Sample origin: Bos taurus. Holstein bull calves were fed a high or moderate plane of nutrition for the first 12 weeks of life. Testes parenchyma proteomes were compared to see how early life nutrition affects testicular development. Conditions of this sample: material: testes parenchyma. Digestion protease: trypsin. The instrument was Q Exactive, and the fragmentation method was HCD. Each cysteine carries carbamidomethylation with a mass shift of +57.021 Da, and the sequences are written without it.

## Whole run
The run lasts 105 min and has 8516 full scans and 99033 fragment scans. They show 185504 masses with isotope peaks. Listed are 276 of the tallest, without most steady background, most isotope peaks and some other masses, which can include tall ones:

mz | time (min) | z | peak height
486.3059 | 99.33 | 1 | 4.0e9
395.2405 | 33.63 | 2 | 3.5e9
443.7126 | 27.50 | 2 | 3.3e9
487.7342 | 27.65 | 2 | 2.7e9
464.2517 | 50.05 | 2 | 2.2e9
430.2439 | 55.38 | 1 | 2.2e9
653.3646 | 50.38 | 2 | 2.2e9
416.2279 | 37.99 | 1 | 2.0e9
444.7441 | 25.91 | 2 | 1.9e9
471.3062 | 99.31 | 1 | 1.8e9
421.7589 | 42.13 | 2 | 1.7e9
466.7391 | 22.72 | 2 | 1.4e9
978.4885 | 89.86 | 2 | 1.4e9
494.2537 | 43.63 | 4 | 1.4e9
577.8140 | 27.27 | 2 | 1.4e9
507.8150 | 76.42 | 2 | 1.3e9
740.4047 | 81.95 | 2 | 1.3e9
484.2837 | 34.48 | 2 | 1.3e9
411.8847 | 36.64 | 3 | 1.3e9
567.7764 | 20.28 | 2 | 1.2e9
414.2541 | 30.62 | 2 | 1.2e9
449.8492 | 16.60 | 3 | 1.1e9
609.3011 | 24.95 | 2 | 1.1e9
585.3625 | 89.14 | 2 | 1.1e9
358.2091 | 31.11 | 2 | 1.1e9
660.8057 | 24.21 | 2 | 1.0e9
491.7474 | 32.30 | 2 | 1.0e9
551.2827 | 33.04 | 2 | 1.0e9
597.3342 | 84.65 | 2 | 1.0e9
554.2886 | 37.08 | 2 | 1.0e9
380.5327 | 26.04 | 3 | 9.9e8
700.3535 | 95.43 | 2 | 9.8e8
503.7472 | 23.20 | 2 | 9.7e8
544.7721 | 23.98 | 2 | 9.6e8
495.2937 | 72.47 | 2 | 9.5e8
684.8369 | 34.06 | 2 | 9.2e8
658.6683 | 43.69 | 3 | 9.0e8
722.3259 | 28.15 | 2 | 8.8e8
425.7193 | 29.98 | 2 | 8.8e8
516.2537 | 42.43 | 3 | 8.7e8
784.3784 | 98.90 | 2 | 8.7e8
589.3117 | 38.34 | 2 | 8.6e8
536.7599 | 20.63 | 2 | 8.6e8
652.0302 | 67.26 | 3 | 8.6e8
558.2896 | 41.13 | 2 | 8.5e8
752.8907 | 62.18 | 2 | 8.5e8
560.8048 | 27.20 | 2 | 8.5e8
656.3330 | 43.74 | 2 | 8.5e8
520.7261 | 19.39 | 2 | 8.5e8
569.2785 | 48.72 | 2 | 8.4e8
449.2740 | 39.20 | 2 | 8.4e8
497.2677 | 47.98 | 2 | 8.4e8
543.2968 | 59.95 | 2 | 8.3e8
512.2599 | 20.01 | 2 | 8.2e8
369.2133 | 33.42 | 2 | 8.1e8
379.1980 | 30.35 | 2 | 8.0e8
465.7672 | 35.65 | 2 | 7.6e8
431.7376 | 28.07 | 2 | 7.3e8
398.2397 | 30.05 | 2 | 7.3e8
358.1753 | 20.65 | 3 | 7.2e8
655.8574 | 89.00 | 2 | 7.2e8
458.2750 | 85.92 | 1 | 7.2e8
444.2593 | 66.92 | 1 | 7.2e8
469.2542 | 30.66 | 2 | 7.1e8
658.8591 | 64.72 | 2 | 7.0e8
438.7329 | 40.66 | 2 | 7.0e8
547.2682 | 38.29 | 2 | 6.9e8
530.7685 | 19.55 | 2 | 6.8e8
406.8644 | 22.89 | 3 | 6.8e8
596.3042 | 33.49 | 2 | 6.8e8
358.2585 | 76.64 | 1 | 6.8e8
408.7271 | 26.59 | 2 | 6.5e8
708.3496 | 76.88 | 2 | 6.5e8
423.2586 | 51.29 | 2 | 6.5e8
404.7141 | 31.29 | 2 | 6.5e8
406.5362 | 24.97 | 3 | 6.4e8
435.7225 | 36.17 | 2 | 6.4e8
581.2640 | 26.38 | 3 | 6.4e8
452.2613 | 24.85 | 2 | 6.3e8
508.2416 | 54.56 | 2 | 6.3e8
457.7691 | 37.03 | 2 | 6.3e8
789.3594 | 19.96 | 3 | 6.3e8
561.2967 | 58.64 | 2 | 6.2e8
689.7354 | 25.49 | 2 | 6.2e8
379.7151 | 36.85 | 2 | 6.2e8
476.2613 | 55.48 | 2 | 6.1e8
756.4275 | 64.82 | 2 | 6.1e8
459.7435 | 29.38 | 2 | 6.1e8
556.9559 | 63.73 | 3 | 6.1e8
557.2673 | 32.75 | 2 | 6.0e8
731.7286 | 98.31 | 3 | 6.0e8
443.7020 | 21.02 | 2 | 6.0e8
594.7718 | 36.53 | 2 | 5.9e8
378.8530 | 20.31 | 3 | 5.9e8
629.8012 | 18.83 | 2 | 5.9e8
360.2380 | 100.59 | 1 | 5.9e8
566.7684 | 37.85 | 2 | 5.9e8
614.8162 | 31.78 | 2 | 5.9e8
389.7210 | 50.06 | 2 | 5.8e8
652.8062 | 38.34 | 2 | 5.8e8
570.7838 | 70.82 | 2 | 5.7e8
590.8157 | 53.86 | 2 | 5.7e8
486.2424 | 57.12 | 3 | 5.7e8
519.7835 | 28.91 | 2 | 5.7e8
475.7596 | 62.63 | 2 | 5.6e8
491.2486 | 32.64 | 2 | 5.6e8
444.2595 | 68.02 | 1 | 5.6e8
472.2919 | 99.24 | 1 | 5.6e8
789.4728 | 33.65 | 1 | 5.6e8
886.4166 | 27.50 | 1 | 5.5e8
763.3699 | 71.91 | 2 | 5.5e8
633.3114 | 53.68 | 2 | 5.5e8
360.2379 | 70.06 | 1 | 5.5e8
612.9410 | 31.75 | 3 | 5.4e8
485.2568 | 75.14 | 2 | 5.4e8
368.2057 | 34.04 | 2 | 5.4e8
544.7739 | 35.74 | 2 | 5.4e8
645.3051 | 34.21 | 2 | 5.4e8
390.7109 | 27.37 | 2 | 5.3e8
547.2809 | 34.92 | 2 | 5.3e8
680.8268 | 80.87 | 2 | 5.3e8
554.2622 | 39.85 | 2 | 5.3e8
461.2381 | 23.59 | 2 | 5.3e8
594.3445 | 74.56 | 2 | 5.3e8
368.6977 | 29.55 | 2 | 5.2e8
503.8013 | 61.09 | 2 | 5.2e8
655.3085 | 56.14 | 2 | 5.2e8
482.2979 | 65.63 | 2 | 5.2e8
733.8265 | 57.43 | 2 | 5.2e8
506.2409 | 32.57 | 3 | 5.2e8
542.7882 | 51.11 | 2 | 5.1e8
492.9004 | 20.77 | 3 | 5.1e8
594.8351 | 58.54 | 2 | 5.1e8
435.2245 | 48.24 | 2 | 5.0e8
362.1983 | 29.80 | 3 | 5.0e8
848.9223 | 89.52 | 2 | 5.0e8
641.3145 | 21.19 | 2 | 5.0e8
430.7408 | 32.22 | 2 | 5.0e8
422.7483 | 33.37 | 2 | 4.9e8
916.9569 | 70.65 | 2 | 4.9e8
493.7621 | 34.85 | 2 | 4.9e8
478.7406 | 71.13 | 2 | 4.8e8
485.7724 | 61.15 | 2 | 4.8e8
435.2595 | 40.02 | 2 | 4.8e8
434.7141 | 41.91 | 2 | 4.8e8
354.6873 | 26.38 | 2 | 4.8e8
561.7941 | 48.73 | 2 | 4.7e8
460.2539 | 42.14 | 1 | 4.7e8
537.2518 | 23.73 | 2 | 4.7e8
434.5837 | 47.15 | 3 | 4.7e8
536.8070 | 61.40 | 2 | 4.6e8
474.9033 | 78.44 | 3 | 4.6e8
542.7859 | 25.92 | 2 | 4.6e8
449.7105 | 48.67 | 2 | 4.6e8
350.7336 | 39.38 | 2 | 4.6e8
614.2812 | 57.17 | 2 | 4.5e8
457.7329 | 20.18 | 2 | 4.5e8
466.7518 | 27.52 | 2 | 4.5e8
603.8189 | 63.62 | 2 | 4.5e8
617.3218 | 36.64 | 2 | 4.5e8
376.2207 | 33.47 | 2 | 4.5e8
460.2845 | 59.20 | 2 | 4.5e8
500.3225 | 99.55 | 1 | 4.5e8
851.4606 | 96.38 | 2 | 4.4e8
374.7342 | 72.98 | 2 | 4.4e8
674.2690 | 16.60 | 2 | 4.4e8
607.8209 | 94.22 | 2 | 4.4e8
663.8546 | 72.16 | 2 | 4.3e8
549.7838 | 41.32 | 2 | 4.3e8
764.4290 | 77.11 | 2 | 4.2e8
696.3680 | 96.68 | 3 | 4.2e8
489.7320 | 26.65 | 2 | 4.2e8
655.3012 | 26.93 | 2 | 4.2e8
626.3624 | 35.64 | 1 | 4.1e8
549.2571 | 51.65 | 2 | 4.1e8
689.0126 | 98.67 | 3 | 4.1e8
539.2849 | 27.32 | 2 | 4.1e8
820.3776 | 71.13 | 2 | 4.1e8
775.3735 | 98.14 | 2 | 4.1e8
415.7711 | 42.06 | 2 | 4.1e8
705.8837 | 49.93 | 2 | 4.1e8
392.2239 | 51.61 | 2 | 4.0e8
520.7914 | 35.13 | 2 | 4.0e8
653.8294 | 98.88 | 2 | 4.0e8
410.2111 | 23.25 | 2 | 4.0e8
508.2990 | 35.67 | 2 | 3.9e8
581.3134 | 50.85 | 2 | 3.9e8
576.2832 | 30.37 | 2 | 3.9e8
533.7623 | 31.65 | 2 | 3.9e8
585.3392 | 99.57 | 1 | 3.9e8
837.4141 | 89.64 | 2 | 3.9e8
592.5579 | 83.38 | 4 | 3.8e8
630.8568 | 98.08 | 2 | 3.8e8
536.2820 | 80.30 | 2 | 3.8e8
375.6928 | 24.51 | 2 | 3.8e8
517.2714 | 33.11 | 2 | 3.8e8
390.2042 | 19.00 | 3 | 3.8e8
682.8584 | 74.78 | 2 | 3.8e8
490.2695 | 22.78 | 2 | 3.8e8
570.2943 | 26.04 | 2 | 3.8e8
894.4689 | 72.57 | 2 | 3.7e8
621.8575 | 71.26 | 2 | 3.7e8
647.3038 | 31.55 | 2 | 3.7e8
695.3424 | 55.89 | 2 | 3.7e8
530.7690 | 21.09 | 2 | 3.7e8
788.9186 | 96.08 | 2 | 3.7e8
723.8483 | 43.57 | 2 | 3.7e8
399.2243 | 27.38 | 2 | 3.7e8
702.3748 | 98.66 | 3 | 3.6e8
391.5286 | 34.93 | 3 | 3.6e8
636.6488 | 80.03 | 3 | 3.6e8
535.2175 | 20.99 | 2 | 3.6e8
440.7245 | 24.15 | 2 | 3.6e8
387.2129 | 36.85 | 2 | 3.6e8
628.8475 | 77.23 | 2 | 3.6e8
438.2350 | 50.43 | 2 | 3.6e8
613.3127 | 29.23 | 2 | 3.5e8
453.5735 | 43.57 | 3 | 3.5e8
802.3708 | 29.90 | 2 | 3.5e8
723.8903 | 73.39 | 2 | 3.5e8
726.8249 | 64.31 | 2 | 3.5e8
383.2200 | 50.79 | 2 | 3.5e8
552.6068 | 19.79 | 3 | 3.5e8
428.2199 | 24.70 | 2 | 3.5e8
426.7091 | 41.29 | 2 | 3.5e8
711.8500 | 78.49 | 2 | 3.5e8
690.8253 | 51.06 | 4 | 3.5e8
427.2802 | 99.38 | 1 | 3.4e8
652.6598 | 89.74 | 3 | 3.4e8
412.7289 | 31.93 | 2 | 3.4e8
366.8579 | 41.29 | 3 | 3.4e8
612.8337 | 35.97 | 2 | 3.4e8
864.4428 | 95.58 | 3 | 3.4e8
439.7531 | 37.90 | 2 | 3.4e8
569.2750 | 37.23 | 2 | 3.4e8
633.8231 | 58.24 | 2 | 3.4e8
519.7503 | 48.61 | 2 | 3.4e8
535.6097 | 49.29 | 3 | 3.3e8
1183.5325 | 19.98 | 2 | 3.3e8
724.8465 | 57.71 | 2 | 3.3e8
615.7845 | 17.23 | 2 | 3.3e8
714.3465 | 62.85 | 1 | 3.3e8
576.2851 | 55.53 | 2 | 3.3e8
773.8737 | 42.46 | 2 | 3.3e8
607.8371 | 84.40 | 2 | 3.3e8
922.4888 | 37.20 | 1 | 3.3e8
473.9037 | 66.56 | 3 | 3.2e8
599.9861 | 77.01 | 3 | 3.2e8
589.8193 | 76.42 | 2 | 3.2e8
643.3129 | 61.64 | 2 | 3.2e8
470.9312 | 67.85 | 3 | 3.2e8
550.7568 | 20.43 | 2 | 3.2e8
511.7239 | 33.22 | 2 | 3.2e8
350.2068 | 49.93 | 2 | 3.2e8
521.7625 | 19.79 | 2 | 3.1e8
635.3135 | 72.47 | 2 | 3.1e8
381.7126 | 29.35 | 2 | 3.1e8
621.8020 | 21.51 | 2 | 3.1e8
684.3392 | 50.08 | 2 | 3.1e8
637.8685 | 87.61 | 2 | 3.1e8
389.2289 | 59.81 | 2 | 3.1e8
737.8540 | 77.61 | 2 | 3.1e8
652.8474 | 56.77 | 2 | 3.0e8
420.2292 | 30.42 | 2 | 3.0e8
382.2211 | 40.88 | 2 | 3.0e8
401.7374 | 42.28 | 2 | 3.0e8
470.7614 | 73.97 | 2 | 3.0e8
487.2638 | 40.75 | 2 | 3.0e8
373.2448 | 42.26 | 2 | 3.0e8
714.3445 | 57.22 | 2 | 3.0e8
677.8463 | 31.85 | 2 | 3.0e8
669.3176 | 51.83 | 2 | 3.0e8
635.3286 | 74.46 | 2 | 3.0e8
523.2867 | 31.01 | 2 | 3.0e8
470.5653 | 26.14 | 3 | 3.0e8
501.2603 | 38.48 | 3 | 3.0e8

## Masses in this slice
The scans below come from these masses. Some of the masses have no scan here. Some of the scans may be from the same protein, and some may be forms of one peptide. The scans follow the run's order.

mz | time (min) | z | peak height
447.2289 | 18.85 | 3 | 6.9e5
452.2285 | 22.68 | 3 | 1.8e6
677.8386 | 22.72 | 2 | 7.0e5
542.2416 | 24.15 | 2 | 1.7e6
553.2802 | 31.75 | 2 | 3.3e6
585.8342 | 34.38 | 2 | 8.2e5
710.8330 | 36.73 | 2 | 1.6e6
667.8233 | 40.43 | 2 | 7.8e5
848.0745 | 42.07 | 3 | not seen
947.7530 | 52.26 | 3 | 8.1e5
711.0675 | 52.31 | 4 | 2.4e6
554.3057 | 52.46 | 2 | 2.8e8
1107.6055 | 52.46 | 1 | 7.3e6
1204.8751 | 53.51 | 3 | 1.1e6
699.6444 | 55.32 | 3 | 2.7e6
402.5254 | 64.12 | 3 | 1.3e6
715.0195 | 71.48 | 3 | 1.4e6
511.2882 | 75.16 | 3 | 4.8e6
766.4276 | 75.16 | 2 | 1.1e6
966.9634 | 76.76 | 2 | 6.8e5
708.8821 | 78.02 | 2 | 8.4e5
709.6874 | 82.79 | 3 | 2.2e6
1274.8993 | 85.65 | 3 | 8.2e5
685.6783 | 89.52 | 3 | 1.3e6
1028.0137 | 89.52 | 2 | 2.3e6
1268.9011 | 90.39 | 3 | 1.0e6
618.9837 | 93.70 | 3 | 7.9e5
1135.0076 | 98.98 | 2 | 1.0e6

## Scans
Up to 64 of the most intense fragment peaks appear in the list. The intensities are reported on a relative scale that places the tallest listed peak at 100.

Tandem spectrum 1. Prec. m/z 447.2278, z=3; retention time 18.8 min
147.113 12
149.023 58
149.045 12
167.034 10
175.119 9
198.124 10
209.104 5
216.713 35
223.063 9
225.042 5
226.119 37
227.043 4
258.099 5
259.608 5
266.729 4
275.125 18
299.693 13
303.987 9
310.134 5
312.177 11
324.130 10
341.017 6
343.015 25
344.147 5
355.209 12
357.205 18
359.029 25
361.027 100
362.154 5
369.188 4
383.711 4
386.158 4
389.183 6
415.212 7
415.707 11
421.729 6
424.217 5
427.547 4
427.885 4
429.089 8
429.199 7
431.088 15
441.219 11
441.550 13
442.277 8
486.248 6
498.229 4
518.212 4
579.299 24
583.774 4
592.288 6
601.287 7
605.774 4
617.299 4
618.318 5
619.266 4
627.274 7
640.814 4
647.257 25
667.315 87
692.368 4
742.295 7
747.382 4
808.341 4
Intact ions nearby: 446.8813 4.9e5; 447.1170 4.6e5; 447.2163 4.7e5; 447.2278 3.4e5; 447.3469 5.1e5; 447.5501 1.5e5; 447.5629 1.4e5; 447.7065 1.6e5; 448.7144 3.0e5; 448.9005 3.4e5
Identified fragments:
- y1, 175.119
- y4, 442.277
- y5^2+, 299.693
- y6^2+, 357.205
- y7^2+, 421.729
- y8^2+, 486.248
- y10^2+, 592.288
- b3, 369.188
- b4, 498.229
- b5, 627.274
- b6, 742.295
- y10-NH3^2+, 583.774
- precursor-NH3^3+, 441.550
Assignment: RPDEEDRPLGR
Conf.: 0.90
From: Junctional sarcoplasmic reticulum protein 1 (JSRP1, Q2YDF7)

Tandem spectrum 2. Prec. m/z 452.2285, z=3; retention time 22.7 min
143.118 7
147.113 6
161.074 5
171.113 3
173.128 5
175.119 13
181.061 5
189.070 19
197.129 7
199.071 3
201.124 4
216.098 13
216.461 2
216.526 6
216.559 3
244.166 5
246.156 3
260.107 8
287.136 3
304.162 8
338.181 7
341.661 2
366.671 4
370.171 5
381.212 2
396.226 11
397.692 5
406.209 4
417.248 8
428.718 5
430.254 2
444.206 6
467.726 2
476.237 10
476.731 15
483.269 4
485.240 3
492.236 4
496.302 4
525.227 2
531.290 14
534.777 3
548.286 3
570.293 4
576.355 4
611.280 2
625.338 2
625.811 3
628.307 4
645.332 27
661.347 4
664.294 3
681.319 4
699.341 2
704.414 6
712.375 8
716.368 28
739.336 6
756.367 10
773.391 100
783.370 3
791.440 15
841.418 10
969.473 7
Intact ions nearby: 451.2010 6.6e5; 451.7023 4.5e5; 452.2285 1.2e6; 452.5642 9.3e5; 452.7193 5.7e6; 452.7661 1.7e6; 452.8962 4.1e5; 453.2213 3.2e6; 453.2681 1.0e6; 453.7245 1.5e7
Identified fragments:
- y1, 175.119
- y2, 246.156
- y4, 496.302
- y5, 625.338
- y6, 712.375
- y7, 841.418
- y8, 969.473
- y8^2+, 485.240
- y9^2+, 534.777
- y10^2+, 570.293
- b2, 216.098
- b3, 287.136
- y8-H2O^2+, 476.237
- y8-NH3^2+, 476.731
- y11-NH3^2+, 625.811
- b2-NH3, 199.071
- internal VQES, 444.206
Assignment: SQAVQESEHLAR
Conf.: 0.99
From: Pleckstrin homology-like domain family B member 1 (PHLDB1, G3N336)

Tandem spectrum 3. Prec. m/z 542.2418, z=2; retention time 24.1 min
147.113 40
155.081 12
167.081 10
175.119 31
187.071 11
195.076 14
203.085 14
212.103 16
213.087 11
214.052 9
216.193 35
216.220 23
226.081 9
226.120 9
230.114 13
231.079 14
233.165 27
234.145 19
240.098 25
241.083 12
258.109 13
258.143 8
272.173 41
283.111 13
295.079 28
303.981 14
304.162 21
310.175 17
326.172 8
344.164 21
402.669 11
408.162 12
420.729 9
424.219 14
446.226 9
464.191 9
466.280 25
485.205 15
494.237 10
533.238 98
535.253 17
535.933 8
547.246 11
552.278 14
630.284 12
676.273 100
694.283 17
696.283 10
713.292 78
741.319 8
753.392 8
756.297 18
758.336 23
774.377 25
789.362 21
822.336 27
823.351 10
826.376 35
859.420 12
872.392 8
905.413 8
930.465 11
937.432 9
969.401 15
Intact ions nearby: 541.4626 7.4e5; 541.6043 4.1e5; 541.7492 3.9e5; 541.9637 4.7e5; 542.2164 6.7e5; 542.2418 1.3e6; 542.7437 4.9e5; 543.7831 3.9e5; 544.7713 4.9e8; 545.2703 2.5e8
Identified fragments: none
Assignment: no confident match

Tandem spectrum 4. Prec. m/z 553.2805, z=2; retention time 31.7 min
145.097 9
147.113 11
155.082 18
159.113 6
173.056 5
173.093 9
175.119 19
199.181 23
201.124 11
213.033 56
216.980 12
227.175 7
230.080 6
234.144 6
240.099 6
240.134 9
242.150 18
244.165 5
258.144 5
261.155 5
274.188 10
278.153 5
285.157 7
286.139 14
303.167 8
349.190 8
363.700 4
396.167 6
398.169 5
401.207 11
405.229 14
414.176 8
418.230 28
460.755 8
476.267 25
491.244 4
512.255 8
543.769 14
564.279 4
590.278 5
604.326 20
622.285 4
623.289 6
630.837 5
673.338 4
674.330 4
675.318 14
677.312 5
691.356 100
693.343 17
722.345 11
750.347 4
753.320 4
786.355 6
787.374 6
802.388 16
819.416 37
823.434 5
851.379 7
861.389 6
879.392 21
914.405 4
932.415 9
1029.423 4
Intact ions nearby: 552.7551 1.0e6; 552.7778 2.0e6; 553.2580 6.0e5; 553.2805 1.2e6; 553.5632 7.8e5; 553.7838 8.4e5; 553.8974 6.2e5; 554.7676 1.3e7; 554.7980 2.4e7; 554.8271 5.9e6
Identified fragments:
- y1, 147.113
- y2, 261.155
- y4, 491.244
- y5, 622.285
- y6, 750.347
- y7, 879.392
- b2, 227.175
- a2, 199.181
Assignment: LIEQMTENK
Conf.: 0.90
From: RAD50-interacting protein 1 (RINT1, Q08DT8)
Another precursor seems to contribute: GDLQSQAMVR/2 at m/z 552.78, with b2 173.056, y1 175.119, y2 274.188, b3 286.139, y3 405.229, y4 476.267, y5 604.326, y6 691.356, y7 819.416

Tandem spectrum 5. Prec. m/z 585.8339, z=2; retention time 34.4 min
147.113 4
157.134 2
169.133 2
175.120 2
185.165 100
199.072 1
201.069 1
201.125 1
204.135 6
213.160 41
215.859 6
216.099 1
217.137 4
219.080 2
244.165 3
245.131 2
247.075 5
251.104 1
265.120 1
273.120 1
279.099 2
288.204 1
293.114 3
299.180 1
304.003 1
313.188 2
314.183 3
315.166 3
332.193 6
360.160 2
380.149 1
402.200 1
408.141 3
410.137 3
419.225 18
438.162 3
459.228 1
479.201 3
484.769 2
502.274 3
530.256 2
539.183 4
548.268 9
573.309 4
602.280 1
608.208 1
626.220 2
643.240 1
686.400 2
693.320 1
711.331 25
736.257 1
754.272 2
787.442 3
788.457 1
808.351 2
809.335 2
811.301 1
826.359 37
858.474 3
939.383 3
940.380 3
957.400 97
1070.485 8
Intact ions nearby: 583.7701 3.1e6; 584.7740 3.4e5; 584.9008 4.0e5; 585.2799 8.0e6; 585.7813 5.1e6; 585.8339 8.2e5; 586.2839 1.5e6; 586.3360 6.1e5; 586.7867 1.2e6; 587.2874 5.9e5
Identified fragments:
- y1, 175.120
- y4, 502.274
- y5, 573.309
- y6, 686.400
- y7, 787.442
- y8, 858.474
- b3, 313.188
- y9-H2O^2+, 484.769
- a2, 157.134
Assignment: ALQATLAAQQR
Conf.: 0.90
From: Glypican-1 (GPC1, G3X745)
Another precursor seems to contribute: VIMDYESQGK/2 at m/z 585.28, with y1 147.113, y2 204.135, b2 213.160, y3 332.193, y4 419.225, b4 459.228, y5 548.268, y6 711.331, y7 826.359, y8 957.400, y9 1070.485

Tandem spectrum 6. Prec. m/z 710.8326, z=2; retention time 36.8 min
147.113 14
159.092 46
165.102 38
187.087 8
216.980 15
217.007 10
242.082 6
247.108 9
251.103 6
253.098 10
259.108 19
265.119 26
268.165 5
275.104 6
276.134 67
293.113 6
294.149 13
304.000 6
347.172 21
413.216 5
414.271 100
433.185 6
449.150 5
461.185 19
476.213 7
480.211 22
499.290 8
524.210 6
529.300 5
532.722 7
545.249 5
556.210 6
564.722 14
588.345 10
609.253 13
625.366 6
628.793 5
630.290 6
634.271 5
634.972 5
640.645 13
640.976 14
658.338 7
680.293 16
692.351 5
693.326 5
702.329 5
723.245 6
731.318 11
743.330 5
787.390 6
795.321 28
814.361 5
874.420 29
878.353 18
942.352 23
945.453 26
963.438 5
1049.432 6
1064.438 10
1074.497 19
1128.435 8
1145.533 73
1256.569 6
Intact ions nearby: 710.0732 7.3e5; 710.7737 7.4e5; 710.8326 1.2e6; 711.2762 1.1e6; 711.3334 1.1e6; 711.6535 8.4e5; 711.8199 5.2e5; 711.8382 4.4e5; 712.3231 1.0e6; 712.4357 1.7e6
Identified fragments:
- y1, 147.113
- y4, 414.271
- y5, 529.300
- y6, 658.338
- y7, 787.390
- y8, 874.420
- y9, 945.453
- y10, 1074.497
- y11, 1145.533
- b2, 276.134
- b3, 347.172
- b4, 476.213
- y12-NH3, 1256.569
- y12-NH3^2+, 628.793
- b2-NH3, 259.108
- precursor-NH3^2+, 702.329
- internal PGL, 268.165
Assignment: FQAEASEEDPGLK
Conf.: 0.99
From: MAGE family member D2 (MAGED2, Q17QL4)

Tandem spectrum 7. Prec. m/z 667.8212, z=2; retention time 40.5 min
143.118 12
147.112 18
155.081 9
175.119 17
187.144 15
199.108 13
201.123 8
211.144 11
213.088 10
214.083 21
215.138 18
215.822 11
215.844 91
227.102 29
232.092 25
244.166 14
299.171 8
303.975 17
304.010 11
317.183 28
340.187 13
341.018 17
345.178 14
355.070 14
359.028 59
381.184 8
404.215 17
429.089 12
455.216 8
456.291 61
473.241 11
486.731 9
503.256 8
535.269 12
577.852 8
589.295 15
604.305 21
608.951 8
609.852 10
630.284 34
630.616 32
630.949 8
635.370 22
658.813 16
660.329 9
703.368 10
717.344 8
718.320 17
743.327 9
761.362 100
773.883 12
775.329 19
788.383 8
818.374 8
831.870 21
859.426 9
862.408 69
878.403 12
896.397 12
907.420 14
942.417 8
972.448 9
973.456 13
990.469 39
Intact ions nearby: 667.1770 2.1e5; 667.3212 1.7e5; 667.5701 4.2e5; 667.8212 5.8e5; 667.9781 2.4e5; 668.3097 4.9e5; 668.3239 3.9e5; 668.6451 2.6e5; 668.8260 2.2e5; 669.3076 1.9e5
Identified fragments:
- y1, 175.119
- y4, 535.269
- y6, 761.362
- y6^2+, 381.184
- y7, 862.408
- y8, 990.469
- b3, 232.092
- b4, 345.178
- b5, 473.241
- y8-H2O, 972.448
- y8-NH3, 973.456
- y8-H2O^2+, 486.731
- b3-H2O, 214.083
- a4, 317.183
- precursor-H2O^2+, 658.813
- internal GLQ, 299.171
Assignment: SSGLQTPECLSR
Conf.: 0.99
From: Forkhead box protein K1 (FOXK1, F1MP14)

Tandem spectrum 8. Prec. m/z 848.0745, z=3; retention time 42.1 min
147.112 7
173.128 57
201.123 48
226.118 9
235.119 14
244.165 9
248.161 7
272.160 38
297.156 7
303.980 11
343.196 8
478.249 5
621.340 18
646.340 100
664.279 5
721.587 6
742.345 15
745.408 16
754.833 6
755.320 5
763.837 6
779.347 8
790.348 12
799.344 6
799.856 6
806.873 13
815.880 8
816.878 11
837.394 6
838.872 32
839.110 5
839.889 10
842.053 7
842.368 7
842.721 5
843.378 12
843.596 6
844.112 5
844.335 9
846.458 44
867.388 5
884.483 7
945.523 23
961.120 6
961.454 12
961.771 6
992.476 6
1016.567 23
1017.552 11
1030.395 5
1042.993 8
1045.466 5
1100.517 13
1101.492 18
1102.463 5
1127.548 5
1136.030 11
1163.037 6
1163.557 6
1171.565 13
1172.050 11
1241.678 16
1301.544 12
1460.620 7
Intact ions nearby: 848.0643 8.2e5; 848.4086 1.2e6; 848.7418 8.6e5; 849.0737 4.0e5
Identified fragments:
- y1, 147.112
- y2, 248.161
- y4, 478.249
- y6, 646.340
- y7, 745.408
- y8, 846.458
- y9, 945.523
- y10, 1016.567
- y12, 1241.678
- y12^2+, 621.340
- y18^2+, 992.476
- y19^2+, 1042.993
- y20^2+, 1100.517
- y21^2+, 1136.030
- y22^2+, 1171.565
- b2, 201.123
- b3, 272.160
- b4, 343.196
- b12, 1301.544
- b14^2+, 763.837
- b15^2+, 799.344
- y22-NH3^2+, 1163.037
- b14-H2O^2+, 754.833
- b14-NH3^2+, 755.320
- b15-H2O^2+, 790.348
- b16-H2O^2+, 839.889
- a2, 173.128
- a3, 244.165
- internal PQ, 226.118
- internal PQA, 297.156
Assignment: SLAADTNM[Oxidation]QHTDPQAVTVPATETK
Conf.: 0.99
From: MAGE family member D2 (MAGED2, Q17QL4)

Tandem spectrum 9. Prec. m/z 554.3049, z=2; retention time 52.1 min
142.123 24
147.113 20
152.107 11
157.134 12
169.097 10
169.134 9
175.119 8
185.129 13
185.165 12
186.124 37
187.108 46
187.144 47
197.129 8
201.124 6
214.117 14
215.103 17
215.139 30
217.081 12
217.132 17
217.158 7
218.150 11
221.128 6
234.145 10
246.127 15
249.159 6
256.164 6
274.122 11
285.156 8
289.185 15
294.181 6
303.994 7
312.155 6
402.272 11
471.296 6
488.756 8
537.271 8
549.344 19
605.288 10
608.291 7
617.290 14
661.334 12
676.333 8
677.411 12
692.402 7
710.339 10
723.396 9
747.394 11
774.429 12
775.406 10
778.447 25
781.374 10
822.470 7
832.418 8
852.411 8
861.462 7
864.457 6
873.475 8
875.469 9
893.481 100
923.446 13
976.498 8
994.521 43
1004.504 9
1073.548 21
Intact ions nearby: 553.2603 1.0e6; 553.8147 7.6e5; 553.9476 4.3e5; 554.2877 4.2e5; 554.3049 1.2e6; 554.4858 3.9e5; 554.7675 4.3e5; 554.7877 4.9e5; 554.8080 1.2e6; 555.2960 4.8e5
Identified fragments:
- y1, 147.113
- y2, 218.150
- y3, 289.185
- y4, 402.272
- y5, 549.344
- y7, 778.447
- y8, 893.481
- y9, 994.521
- b2, 215.139
- y2-NH3, 201.124
- y8-H2O, 875.469
- y9-H2O^2+, 488.756
- b2-H2O, 197.129
- b3-H2O, 312.155
- a2, 187.144
- internal LA-CO, 157.134
- internal LA, 185.129
- internal TD, 217.081
- internal LAA, 256.164
Assignment: LTDTQFLAAK
Conf.: 0.99
From: MAGE family member D2 (MAGED2, Q17QL4)

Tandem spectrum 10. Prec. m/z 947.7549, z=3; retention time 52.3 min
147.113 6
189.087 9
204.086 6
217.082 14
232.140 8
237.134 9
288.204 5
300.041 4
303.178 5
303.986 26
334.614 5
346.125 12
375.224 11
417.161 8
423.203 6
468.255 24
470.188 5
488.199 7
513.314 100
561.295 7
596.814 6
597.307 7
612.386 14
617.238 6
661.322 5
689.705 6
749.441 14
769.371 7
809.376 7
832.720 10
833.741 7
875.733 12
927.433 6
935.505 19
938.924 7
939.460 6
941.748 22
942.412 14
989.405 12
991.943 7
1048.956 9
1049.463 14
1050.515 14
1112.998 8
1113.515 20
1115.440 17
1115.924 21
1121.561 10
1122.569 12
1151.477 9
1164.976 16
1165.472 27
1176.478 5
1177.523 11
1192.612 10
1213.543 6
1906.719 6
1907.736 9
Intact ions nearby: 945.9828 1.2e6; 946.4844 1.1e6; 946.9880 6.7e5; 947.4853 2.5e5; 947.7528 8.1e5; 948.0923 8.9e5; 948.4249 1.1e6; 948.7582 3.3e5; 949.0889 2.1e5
Identified fragments:
- y2, 232.140
- y3, 303.178
- y5, 513.314
- y6, 612.386
- y7, 749.441
- y7^2+, 375.224
- y9, 935.505
- y9^2+, 468.255
- y10, 1050.515
- y11, 1121.561
- y11^2+, 561.295
- y12, 1192.612
- y12^2+, 596.814
- y13^2+, 661.322
- y15^2+, 769.371
- y19^2+, 1048.956
- y20^2+, 1112.998
- y21^2+, 1177.523
- y24^3+, 875.733
- b2, 217.082
- b3, 346.125
- b4, 417.161
- b5, 488.199
- b6, 617.238
- b9, 989.405
- b17, 1906.719
- b20^2+, 1115.440
- b21^2+, 1164.976
- b5-H2O, 470.188
- a2, 189.087
- precursor-H2O^3+, 941.748
- internal HV, 237.134
- y19^2+ M+1, 1049.463
- y11 M+1, 1122.569
- b21^2+ M+1, 1165.472
- b17 M+1, 1907.736
Assignment: SEEAAEKDEWESEEAADGEHVPLAGR
Conf.: 0.99
From: Junctional sarcoplasmic reticulum protein 1 (JSRP1, Q2YDF7)

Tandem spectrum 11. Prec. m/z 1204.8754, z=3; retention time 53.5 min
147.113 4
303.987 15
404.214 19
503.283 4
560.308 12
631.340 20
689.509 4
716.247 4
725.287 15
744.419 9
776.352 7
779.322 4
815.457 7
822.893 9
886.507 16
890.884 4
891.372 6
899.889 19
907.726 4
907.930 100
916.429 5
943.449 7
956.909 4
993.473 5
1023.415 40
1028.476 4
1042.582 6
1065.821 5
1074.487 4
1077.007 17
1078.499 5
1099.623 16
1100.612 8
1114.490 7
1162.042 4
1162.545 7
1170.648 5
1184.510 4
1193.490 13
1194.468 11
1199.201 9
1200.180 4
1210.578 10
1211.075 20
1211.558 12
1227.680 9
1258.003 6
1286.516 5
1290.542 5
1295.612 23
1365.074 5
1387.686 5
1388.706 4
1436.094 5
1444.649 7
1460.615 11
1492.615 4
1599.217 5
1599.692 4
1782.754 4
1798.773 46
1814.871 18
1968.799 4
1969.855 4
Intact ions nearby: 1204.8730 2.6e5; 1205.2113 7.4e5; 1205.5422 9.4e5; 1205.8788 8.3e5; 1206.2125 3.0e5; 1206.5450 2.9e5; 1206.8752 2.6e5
Identified fragments:
- y1, 147.113
- y4, 404.214
- y5, 503.283
- y6, 560.308
- y7, 631.340
- y8, 744.419
- y9, 815.457
- y10, 886.507
- y12, 1042.582
- y13, 1099.623
- y14, 1170.648
- y15, 1227.680
- y16, 1387.686
- y18^2+, 822.893
- y20, 1814.871
- y20^2+, 907.930
- y21^2+, 943.449
- y23^2+, 1028.476
- y24^2+, 1077.007
- y26^2+, 1162.042
- y27^2+, 1210.578
- y29^2+, 1295.612
- y32^2+, 1444.649
- b8, 725.287
- b11, 1023.415
- b13, 1193.490
- b14, 1290.542
- b16, 1460.615
- b17^2+, 779.322
- b20, 1798.773
- b20^2+, 899.889
- b22, 1968.799
- b20-H2O^2+, 890.884
- b20-NH3^2+, 891.372
- precursor-NH3^3+, 1199.201
- y26^2+ M+1, 1162.545
- y27^2+ M+1, 1211.075
Assignment: GSEGSP[Oxidation]GHP[Oxidation]GQP[Oxidation]GPP[Oxidation]GPP[Oxidation]GAP[Oxidation]GPCCGAGGVAAIAGVGAEK
Conf.: 0.65
From: Collagen type III alpha 1 chain (COL3A1, Q08E14), if the peptide is right

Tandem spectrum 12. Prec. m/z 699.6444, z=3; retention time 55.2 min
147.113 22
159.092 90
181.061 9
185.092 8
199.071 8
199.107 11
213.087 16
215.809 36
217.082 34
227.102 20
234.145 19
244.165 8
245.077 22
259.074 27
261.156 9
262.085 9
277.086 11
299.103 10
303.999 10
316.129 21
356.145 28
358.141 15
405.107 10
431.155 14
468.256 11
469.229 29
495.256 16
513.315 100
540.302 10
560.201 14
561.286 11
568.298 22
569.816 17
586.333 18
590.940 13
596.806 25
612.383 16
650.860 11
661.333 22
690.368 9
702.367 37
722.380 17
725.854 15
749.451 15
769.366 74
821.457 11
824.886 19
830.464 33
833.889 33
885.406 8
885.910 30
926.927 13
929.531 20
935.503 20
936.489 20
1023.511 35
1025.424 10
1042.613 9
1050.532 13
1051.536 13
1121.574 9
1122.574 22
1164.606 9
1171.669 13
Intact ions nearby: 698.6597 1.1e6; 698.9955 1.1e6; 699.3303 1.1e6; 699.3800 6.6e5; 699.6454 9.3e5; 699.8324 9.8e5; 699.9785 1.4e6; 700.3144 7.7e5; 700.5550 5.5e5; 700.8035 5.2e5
Against scan 10, this peptide measures about 744.33 Da lighter. Recurring here: scan 10's y9, y9^2+, y10, y11, y11^2+, y12^2+, y13^2+ and y15^2+. Shifted by that mass: that scan's b9 to 245.077 (b2 here).
Identified fragments:
- y5, 513.315
- y6, 612.383
- y7, 749.451
- y9, 935.503
- y9^2+, 468.256
- y10, 1050.532
- y11, 1121.574
- y11^2+, 561.286
- y12^2+, 596.806
- y13^2+, 661.333
- y14^2+, 725.854
- y15^2+, 769.366
- y16^2+, 833.889
- y17^2+, 926.927
- b2, 245.077
- b3, 431.155
- b4, 560.201
- y16-H2O^2+, 824.886
- a2, 217.082
- internal EW, 316.129
- imm. W, 159.092
- y10 M+1, 1051.536
Assignment: DEWESEEAADGEHVPLAGR
Conf.: 0.99
From: Junctional sarcoplasmic reticulum protein 1 (JSRP1, Q2YDF7)

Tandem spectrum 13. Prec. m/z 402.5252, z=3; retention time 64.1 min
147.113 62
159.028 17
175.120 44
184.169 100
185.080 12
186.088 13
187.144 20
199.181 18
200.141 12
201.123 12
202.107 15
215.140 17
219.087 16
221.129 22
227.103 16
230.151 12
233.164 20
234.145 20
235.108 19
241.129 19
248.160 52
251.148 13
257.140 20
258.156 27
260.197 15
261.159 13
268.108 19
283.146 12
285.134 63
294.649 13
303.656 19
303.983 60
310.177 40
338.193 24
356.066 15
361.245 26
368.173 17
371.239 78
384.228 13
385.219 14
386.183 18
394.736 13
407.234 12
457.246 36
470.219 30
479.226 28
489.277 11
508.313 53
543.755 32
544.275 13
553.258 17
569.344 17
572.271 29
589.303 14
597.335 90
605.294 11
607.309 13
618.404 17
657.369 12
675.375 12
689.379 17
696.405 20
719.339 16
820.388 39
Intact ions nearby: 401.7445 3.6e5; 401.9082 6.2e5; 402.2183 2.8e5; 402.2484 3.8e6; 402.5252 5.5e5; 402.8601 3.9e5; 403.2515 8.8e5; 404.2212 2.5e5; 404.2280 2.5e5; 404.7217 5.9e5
Identified fragments:
- y1, 147.113
- y2, 310.177
- y3, 457.246
- y4, 572.271
- y5, 719.339
- y6, 820.388
- y7^2+, 479.226
- b3, 386.183
- y7-H2O^2+, 470.219
- y8-H2O^2+, 543.755
- b3-H2O, 368.173
- a2, 221.129
Assignment: TFHTFDFYK
Conf.: 0.99
From: Large ribosomal subunit protein mL38 (MRPL38, Q3ZBF3)
Another precursor seems to contribute: TRIPEVFLTK/3 at m/z 401.91, with y2 248.160, b2 258.156, y3 361.245, b3 371.239, y4 508.313, b5 597.335, b6 696.405

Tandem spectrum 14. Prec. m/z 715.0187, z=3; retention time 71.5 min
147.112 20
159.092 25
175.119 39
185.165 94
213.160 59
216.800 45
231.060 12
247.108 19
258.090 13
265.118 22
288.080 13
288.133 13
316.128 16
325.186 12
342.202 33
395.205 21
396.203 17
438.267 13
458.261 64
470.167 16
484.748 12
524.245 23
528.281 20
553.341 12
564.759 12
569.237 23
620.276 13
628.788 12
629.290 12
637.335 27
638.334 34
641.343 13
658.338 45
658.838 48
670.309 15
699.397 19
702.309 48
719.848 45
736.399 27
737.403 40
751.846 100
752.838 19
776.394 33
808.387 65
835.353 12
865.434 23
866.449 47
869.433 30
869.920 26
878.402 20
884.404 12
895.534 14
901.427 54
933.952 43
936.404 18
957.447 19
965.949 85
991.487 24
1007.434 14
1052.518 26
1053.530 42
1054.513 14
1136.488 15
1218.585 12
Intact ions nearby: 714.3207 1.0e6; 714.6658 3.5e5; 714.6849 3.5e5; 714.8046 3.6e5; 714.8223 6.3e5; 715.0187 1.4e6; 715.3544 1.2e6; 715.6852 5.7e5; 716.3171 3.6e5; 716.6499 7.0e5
Identified fragments:
- y1, 175.119
- y9^2+, 484.748
- y10^2+, 564.759
- y11^2+, 628.788
- y12^2+, 702.309
- y13^2+, 751.846
- y14^2+, 808.387
- y15^2+, 901.427
- y16^2+, 965.949
- b2, 213.160
- b3, 342.202
- b4, 528.281
- y11-NH3^2+, 620.276
- y12-CH4SO^2+, 670.309
- y13-CH4SO^2+, 719.848
- y15-CH4SO^2+, 869.433
- y16-CH4SO^2+, 933.952
- b15-H2O^2+, 869.920
- a2, 185.165
- internal EW-CO, 288.133
- internal EW, 316.128
- imm. W, 159.092
- y11^2+ M+1, 629.290
Assignment: LVEWIVM[Oxidation]QCGPDVGRPDR
Conf.: 0.99
From: Transgelin (TAGLN, Q9TS87)

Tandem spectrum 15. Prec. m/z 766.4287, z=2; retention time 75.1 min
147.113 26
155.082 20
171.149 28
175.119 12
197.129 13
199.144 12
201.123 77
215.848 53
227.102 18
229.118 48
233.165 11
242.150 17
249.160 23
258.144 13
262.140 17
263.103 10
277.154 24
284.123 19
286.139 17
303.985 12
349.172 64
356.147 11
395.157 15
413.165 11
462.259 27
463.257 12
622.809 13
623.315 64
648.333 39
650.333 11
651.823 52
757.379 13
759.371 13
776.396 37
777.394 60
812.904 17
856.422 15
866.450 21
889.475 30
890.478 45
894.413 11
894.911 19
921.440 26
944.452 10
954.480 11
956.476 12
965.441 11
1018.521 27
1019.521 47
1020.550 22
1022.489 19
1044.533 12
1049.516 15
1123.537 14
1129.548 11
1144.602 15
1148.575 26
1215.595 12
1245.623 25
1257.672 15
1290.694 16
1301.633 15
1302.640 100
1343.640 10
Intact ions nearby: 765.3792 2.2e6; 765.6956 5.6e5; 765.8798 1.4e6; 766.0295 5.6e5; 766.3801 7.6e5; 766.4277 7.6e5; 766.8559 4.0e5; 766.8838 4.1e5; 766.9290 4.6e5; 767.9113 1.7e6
Identified fragments:
- y1, 147.113
- y10, 1290.694
- b2, 242.150
- b9, 1144.602
- b10, 1257.672
- y2-NH3, 258.144
Assignment: IQEELDRFLLQK
Conf.: 0.90
From: R3H domain and coiled-coil containing 1 (R3HCC1, F1MFT2)
Another precursor seems to contribute: VEGPEEIQWLSDK/2 at m/z 765.38, with b2 229.118, y2 262.140, b3 286.139, y3 349.172, y4 462.259, y5 648.333, y6 776.396, y7 889.475, y8 1018.521, y11 1301.633

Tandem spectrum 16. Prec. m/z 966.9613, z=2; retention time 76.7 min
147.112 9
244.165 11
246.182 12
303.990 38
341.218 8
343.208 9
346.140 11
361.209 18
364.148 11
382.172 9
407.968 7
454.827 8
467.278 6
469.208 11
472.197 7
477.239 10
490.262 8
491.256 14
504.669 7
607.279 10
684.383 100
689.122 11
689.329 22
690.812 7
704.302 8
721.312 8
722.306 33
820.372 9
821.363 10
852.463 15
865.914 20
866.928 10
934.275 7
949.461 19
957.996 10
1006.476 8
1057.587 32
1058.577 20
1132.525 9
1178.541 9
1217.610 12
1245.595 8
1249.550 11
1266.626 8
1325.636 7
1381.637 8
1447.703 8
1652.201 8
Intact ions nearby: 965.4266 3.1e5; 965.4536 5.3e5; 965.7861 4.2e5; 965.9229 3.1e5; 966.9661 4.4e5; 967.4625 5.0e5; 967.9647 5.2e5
Identified fragments:
- y3, 343.208
- y6, 684.383
- y9, 1057.587
- y10, 1217.610
- y12, 1447.703
- b11, 1249.550
Assignment: VAEGEETCPYLPPFPAR
Conf.: 0.90
From: Large ribosomal subunit protein mL38 (MRPL38, Q3ZBF3)

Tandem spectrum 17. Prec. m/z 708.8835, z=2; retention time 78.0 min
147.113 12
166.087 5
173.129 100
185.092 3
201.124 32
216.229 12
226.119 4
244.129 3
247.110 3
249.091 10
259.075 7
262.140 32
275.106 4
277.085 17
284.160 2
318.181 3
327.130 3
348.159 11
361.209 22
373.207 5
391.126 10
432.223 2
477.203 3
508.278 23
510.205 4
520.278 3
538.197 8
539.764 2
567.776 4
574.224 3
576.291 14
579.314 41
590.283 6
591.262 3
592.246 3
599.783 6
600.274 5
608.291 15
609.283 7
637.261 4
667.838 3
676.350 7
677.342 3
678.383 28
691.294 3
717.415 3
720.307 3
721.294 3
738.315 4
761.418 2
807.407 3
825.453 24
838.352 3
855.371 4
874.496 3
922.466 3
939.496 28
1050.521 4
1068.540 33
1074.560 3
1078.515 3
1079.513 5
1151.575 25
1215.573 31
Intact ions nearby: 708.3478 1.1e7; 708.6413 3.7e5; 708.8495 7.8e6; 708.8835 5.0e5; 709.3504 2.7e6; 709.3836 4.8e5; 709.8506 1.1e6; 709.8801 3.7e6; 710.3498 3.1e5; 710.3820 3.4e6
Identified fragments:
- y1, 147.113
- y6, 717.415
- y9, 1074.560
Assignment: ITQEDIESILQK
Conf.: 0.60
From: tRNA pseudouridine(55) synthase (TRUB1, A0AAA9T9C6), if the peptide is right
Another precursor seems to contribute: TVM[Oxidation]ENFVAFVDK/2 at m/z 708.35, with b2 201.124, y2 262.140, b3 348.159, y3 361.209, b4 477.203, y4 508.278, y5 579.314, y6 678.383, b6 738.315, y7 825.453, y8 939.496, y9 1068.540, y10 1215.573

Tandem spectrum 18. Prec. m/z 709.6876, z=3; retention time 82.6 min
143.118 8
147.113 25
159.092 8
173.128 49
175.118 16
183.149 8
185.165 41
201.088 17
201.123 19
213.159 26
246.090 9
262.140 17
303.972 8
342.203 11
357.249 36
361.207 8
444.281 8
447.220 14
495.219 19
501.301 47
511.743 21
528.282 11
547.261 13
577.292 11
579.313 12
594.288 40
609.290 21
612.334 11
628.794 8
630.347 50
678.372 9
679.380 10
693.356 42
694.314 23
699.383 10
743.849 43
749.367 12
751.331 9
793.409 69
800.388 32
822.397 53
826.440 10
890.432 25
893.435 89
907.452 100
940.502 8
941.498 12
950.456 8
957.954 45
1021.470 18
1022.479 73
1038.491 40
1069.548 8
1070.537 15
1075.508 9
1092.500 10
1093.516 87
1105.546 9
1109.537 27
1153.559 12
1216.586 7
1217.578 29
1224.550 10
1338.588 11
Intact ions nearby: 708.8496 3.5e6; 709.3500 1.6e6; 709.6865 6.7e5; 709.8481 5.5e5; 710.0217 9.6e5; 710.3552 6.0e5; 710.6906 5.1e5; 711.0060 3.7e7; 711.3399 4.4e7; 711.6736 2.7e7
Against scan 14, this peptide measures about 15.99 Da lighter. The peaks in common include scan 14's b2, b3, b4, y1 and y11^2+. Moved by the same mass, divided by the ion's charge: that scan's y12^2+ to 694.314, y13^2+ to 743.849, y14^2+ to 800.388, y15^2+ to 893.435, y16^2+ to 957.954.
Identified fragments:
- y1, 175.118
- y6, 699.383
- y11^2+, 628.794
- y12^2+, 694.314
- y13^2+, 743.849
- y14^2+, 800.388
- y15^2+, 893.435
- y16^2+, 957.954
- b2, 213.159
- b3, 342.203
- b4, 528.282
- b10, 1216.586
- a2, 185.165
- imm. W, 159.092
Assignment: LVEWIVMQCGPDVGRPDR
Conf.: 0.99
From: Transgelin (TAGLN, Q9TS87)

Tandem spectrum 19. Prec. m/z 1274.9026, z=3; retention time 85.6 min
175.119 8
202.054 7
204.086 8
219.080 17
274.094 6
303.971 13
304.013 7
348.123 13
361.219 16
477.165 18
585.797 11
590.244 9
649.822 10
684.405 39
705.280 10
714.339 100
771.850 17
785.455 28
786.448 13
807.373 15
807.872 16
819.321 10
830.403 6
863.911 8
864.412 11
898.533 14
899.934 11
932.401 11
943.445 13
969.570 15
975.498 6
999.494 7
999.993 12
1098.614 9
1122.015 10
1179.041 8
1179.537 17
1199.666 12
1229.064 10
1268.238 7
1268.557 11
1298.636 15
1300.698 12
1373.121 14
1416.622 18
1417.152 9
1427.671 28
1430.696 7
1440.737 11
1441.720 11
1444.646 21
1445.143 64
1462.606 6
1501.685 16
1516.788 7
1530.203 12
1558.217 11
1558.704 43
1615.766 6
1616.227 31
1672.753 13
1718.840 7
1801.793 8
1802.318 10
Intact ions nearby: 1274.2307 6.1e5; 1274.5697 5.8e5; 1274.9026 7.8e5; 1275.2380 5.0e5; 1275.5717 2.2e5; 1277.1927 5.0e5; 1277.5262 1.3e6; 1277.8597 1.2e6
Identified fragments:
- y1, 175.119
- y3, 361.219
- y7, 830.403
- y10^2+, 585.797
- y12, 1427.671
- y12^2+, 714.339
- y13^2+, 771.850
- y14^2+, 807.373
- y15^2+, 863.911
- y18^2+, 999.494
- y21^2+, 1179.041
- y24^2+, 1373.121
- y25^2+, 1416.622
- y26^2+, 1445.143
- y27^2+, 1501.685
- y28^2+, 1530.203
- y29^2+, 1558.704
- y30^2+, 1616.227
- y31^2+, 1672.753
- y33^2+, 1801.793
- b2, 219.080
- b3, 348.123
- b4, 477.165
- b5, 590.244
- b6, 705.280
- b8, 819.321
- b9, 932.401
- precursor-H2O^3+, 1268.238
- precursor-NH3^3+, 1268.557
- y14^2+ M+1, 807.872
- y15^2+ M+1, 864.412
- y18^2+ M+1, 999.993
- y21^2+ M+1, 1179.537
Assignment: AM[Oxidation]EELDGGLGSCQ[Deamidated]VDEDLSALADPCPSRPQEDSVR at M+2
Conf.: 0.90
From: Junctional sarcoplasmic reticulum protein 1 (JSRP1, Q2YDF7)

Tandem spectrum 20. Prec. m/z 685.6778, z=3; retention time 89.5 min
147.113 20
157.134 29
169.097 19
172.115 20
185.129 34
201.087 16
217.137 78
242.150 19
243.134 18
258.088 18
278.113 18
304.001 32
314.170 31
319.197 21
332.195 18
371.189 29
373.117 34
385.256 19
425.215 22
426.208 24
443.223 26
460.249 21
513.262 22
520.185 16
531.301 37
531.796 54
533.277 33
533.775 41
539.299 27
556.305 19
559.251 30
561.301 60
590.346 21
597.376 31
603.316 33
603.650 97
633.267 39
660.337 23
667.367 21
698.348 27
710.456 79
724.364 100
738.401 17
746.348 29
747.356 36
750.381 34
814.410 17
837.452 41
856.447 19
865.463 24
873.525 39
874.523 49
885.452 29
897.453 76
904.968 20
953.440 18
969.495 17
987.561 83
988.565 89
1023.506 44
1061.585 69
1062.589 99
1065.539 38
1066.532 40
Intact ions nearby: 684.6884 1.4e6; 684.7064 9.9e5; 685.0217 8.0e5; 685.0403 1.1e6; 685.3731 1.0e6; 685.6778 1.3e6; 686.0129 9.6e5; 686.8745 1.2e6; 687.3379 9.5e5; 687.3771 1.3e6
Identified fragments:
- y1, 147.113
- y3, 332.195
- y4, 460.249
- y5, 561.301
- y6, 724.364
- y7, 837.452
- y9, 1023.506
- y13^2+, 698.348
- b2, 185.129
- b5, 513.262
- b6, 660.337
- b8, 814.410
- b9, 885.452
- y4-NH3, 443.223
- a2, 157.134
- internal PGAFGE, 559.251
Assignment: ALQEAFPGAFGELYTQNAK
Conf.: 0.99
From: Glypican-1 (GPC1, G3X745)
Another precursor seems to contribute: VRVELLYNPAFCSLATAK/3 at m/z 684.70, with y3 319.197, b5 597.376, b6 710.456, y7 750.381, b7 873.525, y8 897.453, b8 987.561, y10 1065.539

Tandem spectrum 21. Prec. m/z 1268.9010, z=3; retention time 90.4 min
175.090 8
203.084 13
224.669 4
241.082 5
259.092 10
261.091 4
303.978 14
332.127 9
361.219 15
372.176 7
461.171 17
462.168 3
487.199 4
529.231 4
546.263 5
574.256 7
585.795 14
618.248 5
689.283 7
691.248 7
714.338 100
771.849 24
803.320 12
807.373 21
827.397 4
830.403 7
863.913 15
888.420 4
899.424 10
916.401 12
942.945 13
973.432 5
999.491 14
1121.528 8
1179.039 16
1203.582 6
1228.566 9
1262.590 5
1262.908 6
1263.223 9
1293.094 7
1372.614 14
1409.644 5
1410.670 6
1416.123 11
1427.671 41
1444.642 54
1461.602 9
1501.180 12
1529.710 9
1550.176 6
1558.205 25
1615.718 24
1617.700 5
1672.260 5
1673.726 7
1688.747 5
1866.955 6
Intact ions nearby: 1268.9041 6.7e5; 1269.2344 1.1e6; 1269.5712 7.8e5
Identified fragments:
- y3, 361.219
- y7, 830.403
- y10^2+, 585.795
- y12, 1427.671
- y12^2+, 714.338
- y13^2+, 771.849
- y14^2+, 807.373
- y15^2+, 863.913
- y16^2+, 899.424
- y17^2+, 942.945
- y18^2+, 999.491
- y20^2+, 1121.528
- y21^2+, 1179.039
- y22^2+, 1228.566
- y24^2+, 1372.614
- y25^2+, 1416.123
- y26^2+, 1444.642
- y27^2+, 1501.180
- y28^2+, 1529.710
- y29^2+, 1558.205
- y30^2+, 1615.718
- y31^2+, 1672.260
- b2, 203.084
- b3, 332.127
- b4, 461.171
- b5, 574.256
- b6, 689.283
- b8, 803.320
- b9, 916.401
- b10, 973.432
- y12-H2O, 1409.644
- a2, 175.090
- a5, 546.263
- precursor-NH3^3+, 1262.908
- internal EE-H2O, 241.082
- internal EE, 259.092
- internal ME, 261.091
- internal EEL, 372.176
Assignment: AMEELDGGLGSCQVDEDLSALADPCPSRPQEDSVR at M+1
Conf.: 0.99
From: Junctional sarcoplasmic reticulum protein 1 (JSRP1, Q2YDF7)

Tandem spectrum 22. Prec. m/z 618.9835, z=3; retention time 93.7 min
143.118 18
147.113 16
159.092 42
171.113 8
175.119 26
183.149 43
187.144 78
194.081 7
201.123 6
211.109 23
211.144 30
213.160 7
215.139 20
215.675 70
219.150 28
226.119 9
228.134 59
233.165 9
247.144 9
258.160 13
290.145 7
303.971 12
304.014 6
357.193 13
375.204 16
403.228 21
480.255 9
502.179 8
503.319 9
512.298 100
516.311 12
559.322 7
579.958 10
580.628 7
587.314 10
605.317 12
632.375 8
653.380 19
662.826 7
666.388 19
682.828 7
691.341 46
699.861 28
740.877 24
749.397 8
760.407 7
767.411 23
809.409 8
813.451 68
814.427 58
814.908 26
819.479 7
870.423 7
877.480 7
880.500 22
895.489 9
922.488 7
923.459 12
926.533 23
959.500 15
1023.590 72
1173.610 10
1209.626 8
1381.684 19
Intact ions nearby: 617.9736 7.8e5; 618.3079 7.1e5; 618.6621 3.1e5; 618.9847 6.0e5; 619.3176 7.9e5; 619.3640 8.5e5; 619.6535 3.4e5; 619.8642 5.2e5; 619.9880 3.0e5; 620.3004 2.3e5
Identified fragments:
- y1, 175.119
- y2, 290.145
- y3, 403.228
- y4, 516.311
- y5, 653.380
- y6, 767.411
- y7, 880.500
- y10, 1209.626
- y10^2+, 605.317
- y11^2+, 662.826
- y12, 1381.684
- y12^2+, 691.341
- y13^2+, 740.877
- b2, 228.134
- b3, 375.204
- y6-H2O, 749.397
- y12-NH3^2+, 682.828
- b2-NH3, 211.109
- b3-H2O, 357.193
Assignment: VQFVGDDDVLNHILDR
Conf.: 0.99
From: Origin recognition complex subunit 2 (ORC2, A6QNM3)

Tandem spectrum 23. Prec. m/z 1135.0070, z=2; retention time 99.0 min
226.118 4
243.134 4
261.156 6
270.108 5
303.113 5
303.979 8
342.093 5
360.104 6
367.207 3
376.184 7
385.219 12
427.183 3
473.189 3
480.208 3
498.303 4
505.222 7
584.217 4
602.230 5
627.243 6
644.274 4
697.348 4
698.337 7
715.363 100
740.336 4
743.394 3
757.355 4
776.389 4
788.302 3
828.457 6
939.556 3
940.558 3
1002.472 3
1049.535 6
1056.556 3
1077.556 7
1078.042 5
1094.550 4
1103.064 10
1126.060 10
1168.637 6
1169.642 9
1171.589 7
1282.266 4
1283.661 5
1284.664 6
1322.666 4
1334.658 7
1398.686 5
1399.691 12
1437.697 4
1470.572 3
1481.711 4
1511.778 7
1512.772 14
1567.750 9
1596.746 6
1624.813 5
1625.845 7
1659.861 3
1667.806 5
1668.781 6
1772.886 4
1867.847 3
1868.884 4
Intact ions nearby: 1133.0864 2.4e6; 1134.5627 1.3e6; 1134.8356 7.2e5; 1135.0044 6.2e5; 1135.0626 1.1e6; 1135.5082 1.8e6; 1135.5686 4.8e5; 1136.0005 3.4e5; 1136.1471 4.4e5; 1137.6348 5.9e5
Identified fragments:
- y2, 261.156
- y3, 376.184
- y4, 505.222
- y6, 715.363
- y7, 828.457
- y9, 1056.556
- y10, 1171.589
- y11, 1334.658
- y12, 1481.711
- y13, 1596.746
- y14, 1667.806
- b3, 360.104
- b4, 473.189
- b5, 602.230
- b7, 788.302
- y6-H2O, 697.348
- y6-NH3, 698.337
- b3-H2O, 342.093
- b5-H2O, 584.217
- internal LE, 243.134
Assignment: EDDLEADFYDDLIPLEDNK
Conf.: 0.99
From: Complement component C6 (C6, Q29RU4)
Another precursor seems to contribute: DGPLNM[Oxidation]ILDDGGDLTNLIHTK/2 at m/z 1134.56, with b3 270.108, y3 385.219, y4 498.303, b6 644.274, b7 757.355, y11 1168.637, y12 1283.661, y13 1398.686, y14 1511.778

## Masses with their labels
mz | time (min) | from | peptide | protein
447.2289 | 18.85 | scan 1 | RPDEEDRPLGR | JSRP1
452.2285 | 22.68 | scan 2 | SQAVQESEHLAR | PHLDB1
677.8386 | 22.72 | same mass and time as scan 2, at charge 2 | SQAVQESEHLAR | PHLDB1
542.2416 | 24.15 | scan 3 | not assigned | -
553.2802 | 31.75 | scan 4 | LIEQMTENK | RINT1
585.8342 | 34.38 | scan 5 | ALQATLAAQQR | GPC1
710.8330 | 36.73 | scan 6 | FQAEASEEDPGLK | MAGED2
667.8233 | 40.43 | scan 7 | SSGLQTPECLSR | FOXK1
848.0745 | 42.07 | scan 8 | SLAADTNM[Oxidation]QHTDPQAVTVPATETK | MAGED2
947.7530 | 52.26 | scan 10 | SEEAAEKDEWESEEAADGEHVPLAGR | JSRP1
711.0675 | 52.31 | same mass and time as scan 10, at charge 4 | SEEAAEKDEWESEEAADGEHVPLAGR | JSRP1
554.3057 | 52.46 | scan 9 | LTDTQFLAAK | MAGED2
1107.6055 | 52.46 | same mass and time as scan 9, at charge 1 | LTDTQFLAAK | MAGED2
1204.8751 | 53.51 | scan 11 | GSEGSP[Oxidation]GHP[Oxidation]GQP[Oxidation]GPP[Oxidation]GPP[Oxidation]GAP[Oxidation]GPCCGAGGVAAIAGVGAEK (uncertain) | COL3A1, if the peptide is right
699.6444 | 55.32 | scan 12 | DEWESEEAADGEHVPLAGR | JSRP1
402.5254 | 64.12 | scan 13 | TFHTFDFYK | MRPL38
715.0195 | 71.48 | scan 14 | LVEWIVM[Oxidation]QCGPDVGRPDR | TAGLN
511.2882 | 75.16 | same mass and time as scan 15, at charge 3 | IQEELDRFLLQK | R3HCC1
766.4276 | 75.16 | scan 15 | IQEELDRFLLQK | R3HCC1
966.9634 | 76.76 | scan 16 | VAEGEETCPYLPPFPAR | MRPL38
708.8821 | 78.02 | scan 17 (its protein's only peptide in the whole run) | ITQEDIESILQK (uncertain) | TRUB1, if the peptide is right (rests on one peptide)
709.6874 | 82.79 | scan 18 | LVEWIVMQCGPDVGRPDR | TAGLN
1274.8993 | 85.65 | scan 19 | AM[Oxidation]EELDGGLGSCQ[Deamidated]VDEDLSALADPCPSRPQEDSVR at M+2 | JSRP1
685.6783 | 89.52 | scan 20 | ALQEAFPGAFGELYTQNAK | GPC1
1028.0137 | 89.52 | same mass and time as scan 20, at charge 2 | ALQEAFPGAFGELYTQNAK | GPC1
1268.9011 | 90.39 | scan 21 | AMEELDGGLGSCQVDEDLSALADPCPSRPQEDSVR at M+1 | JSRP1
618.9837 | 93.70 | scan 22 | VQFVGDDDVLNHILDR | ORC2
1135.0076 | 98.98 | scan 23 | EDDLEADFYDDLIPLEDNK | C6

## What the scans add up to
- Scans 1, 10, 12, 19 and 21: 4 peptides of Junctional sarcoplasmic reticulum protein 1 (JSRP1, Q2YDF7). These scans cover residues 5-39, 210-235 and 317-327 of its 337 residues.
- Scans 5 and 20: 2 peptides of Glypican-1 (GPC1, G3X745). These scans cover residues 95-105 and 121-139 of its 559 residues.
- Scans 6, 8 and 9: 3 peptides of MAGE family member D2 (MAGED2, Q17QL4). These scans cover residues 14-26, 83-92 and 95-118 of its 588 residues.
- Scans 13 and 16: 2 peptides of Large ribosomal subunit protein mL38 (MRPL38, Q3ZBF3). These scans cover residues 245-261 and 297-305 of its 380 residues.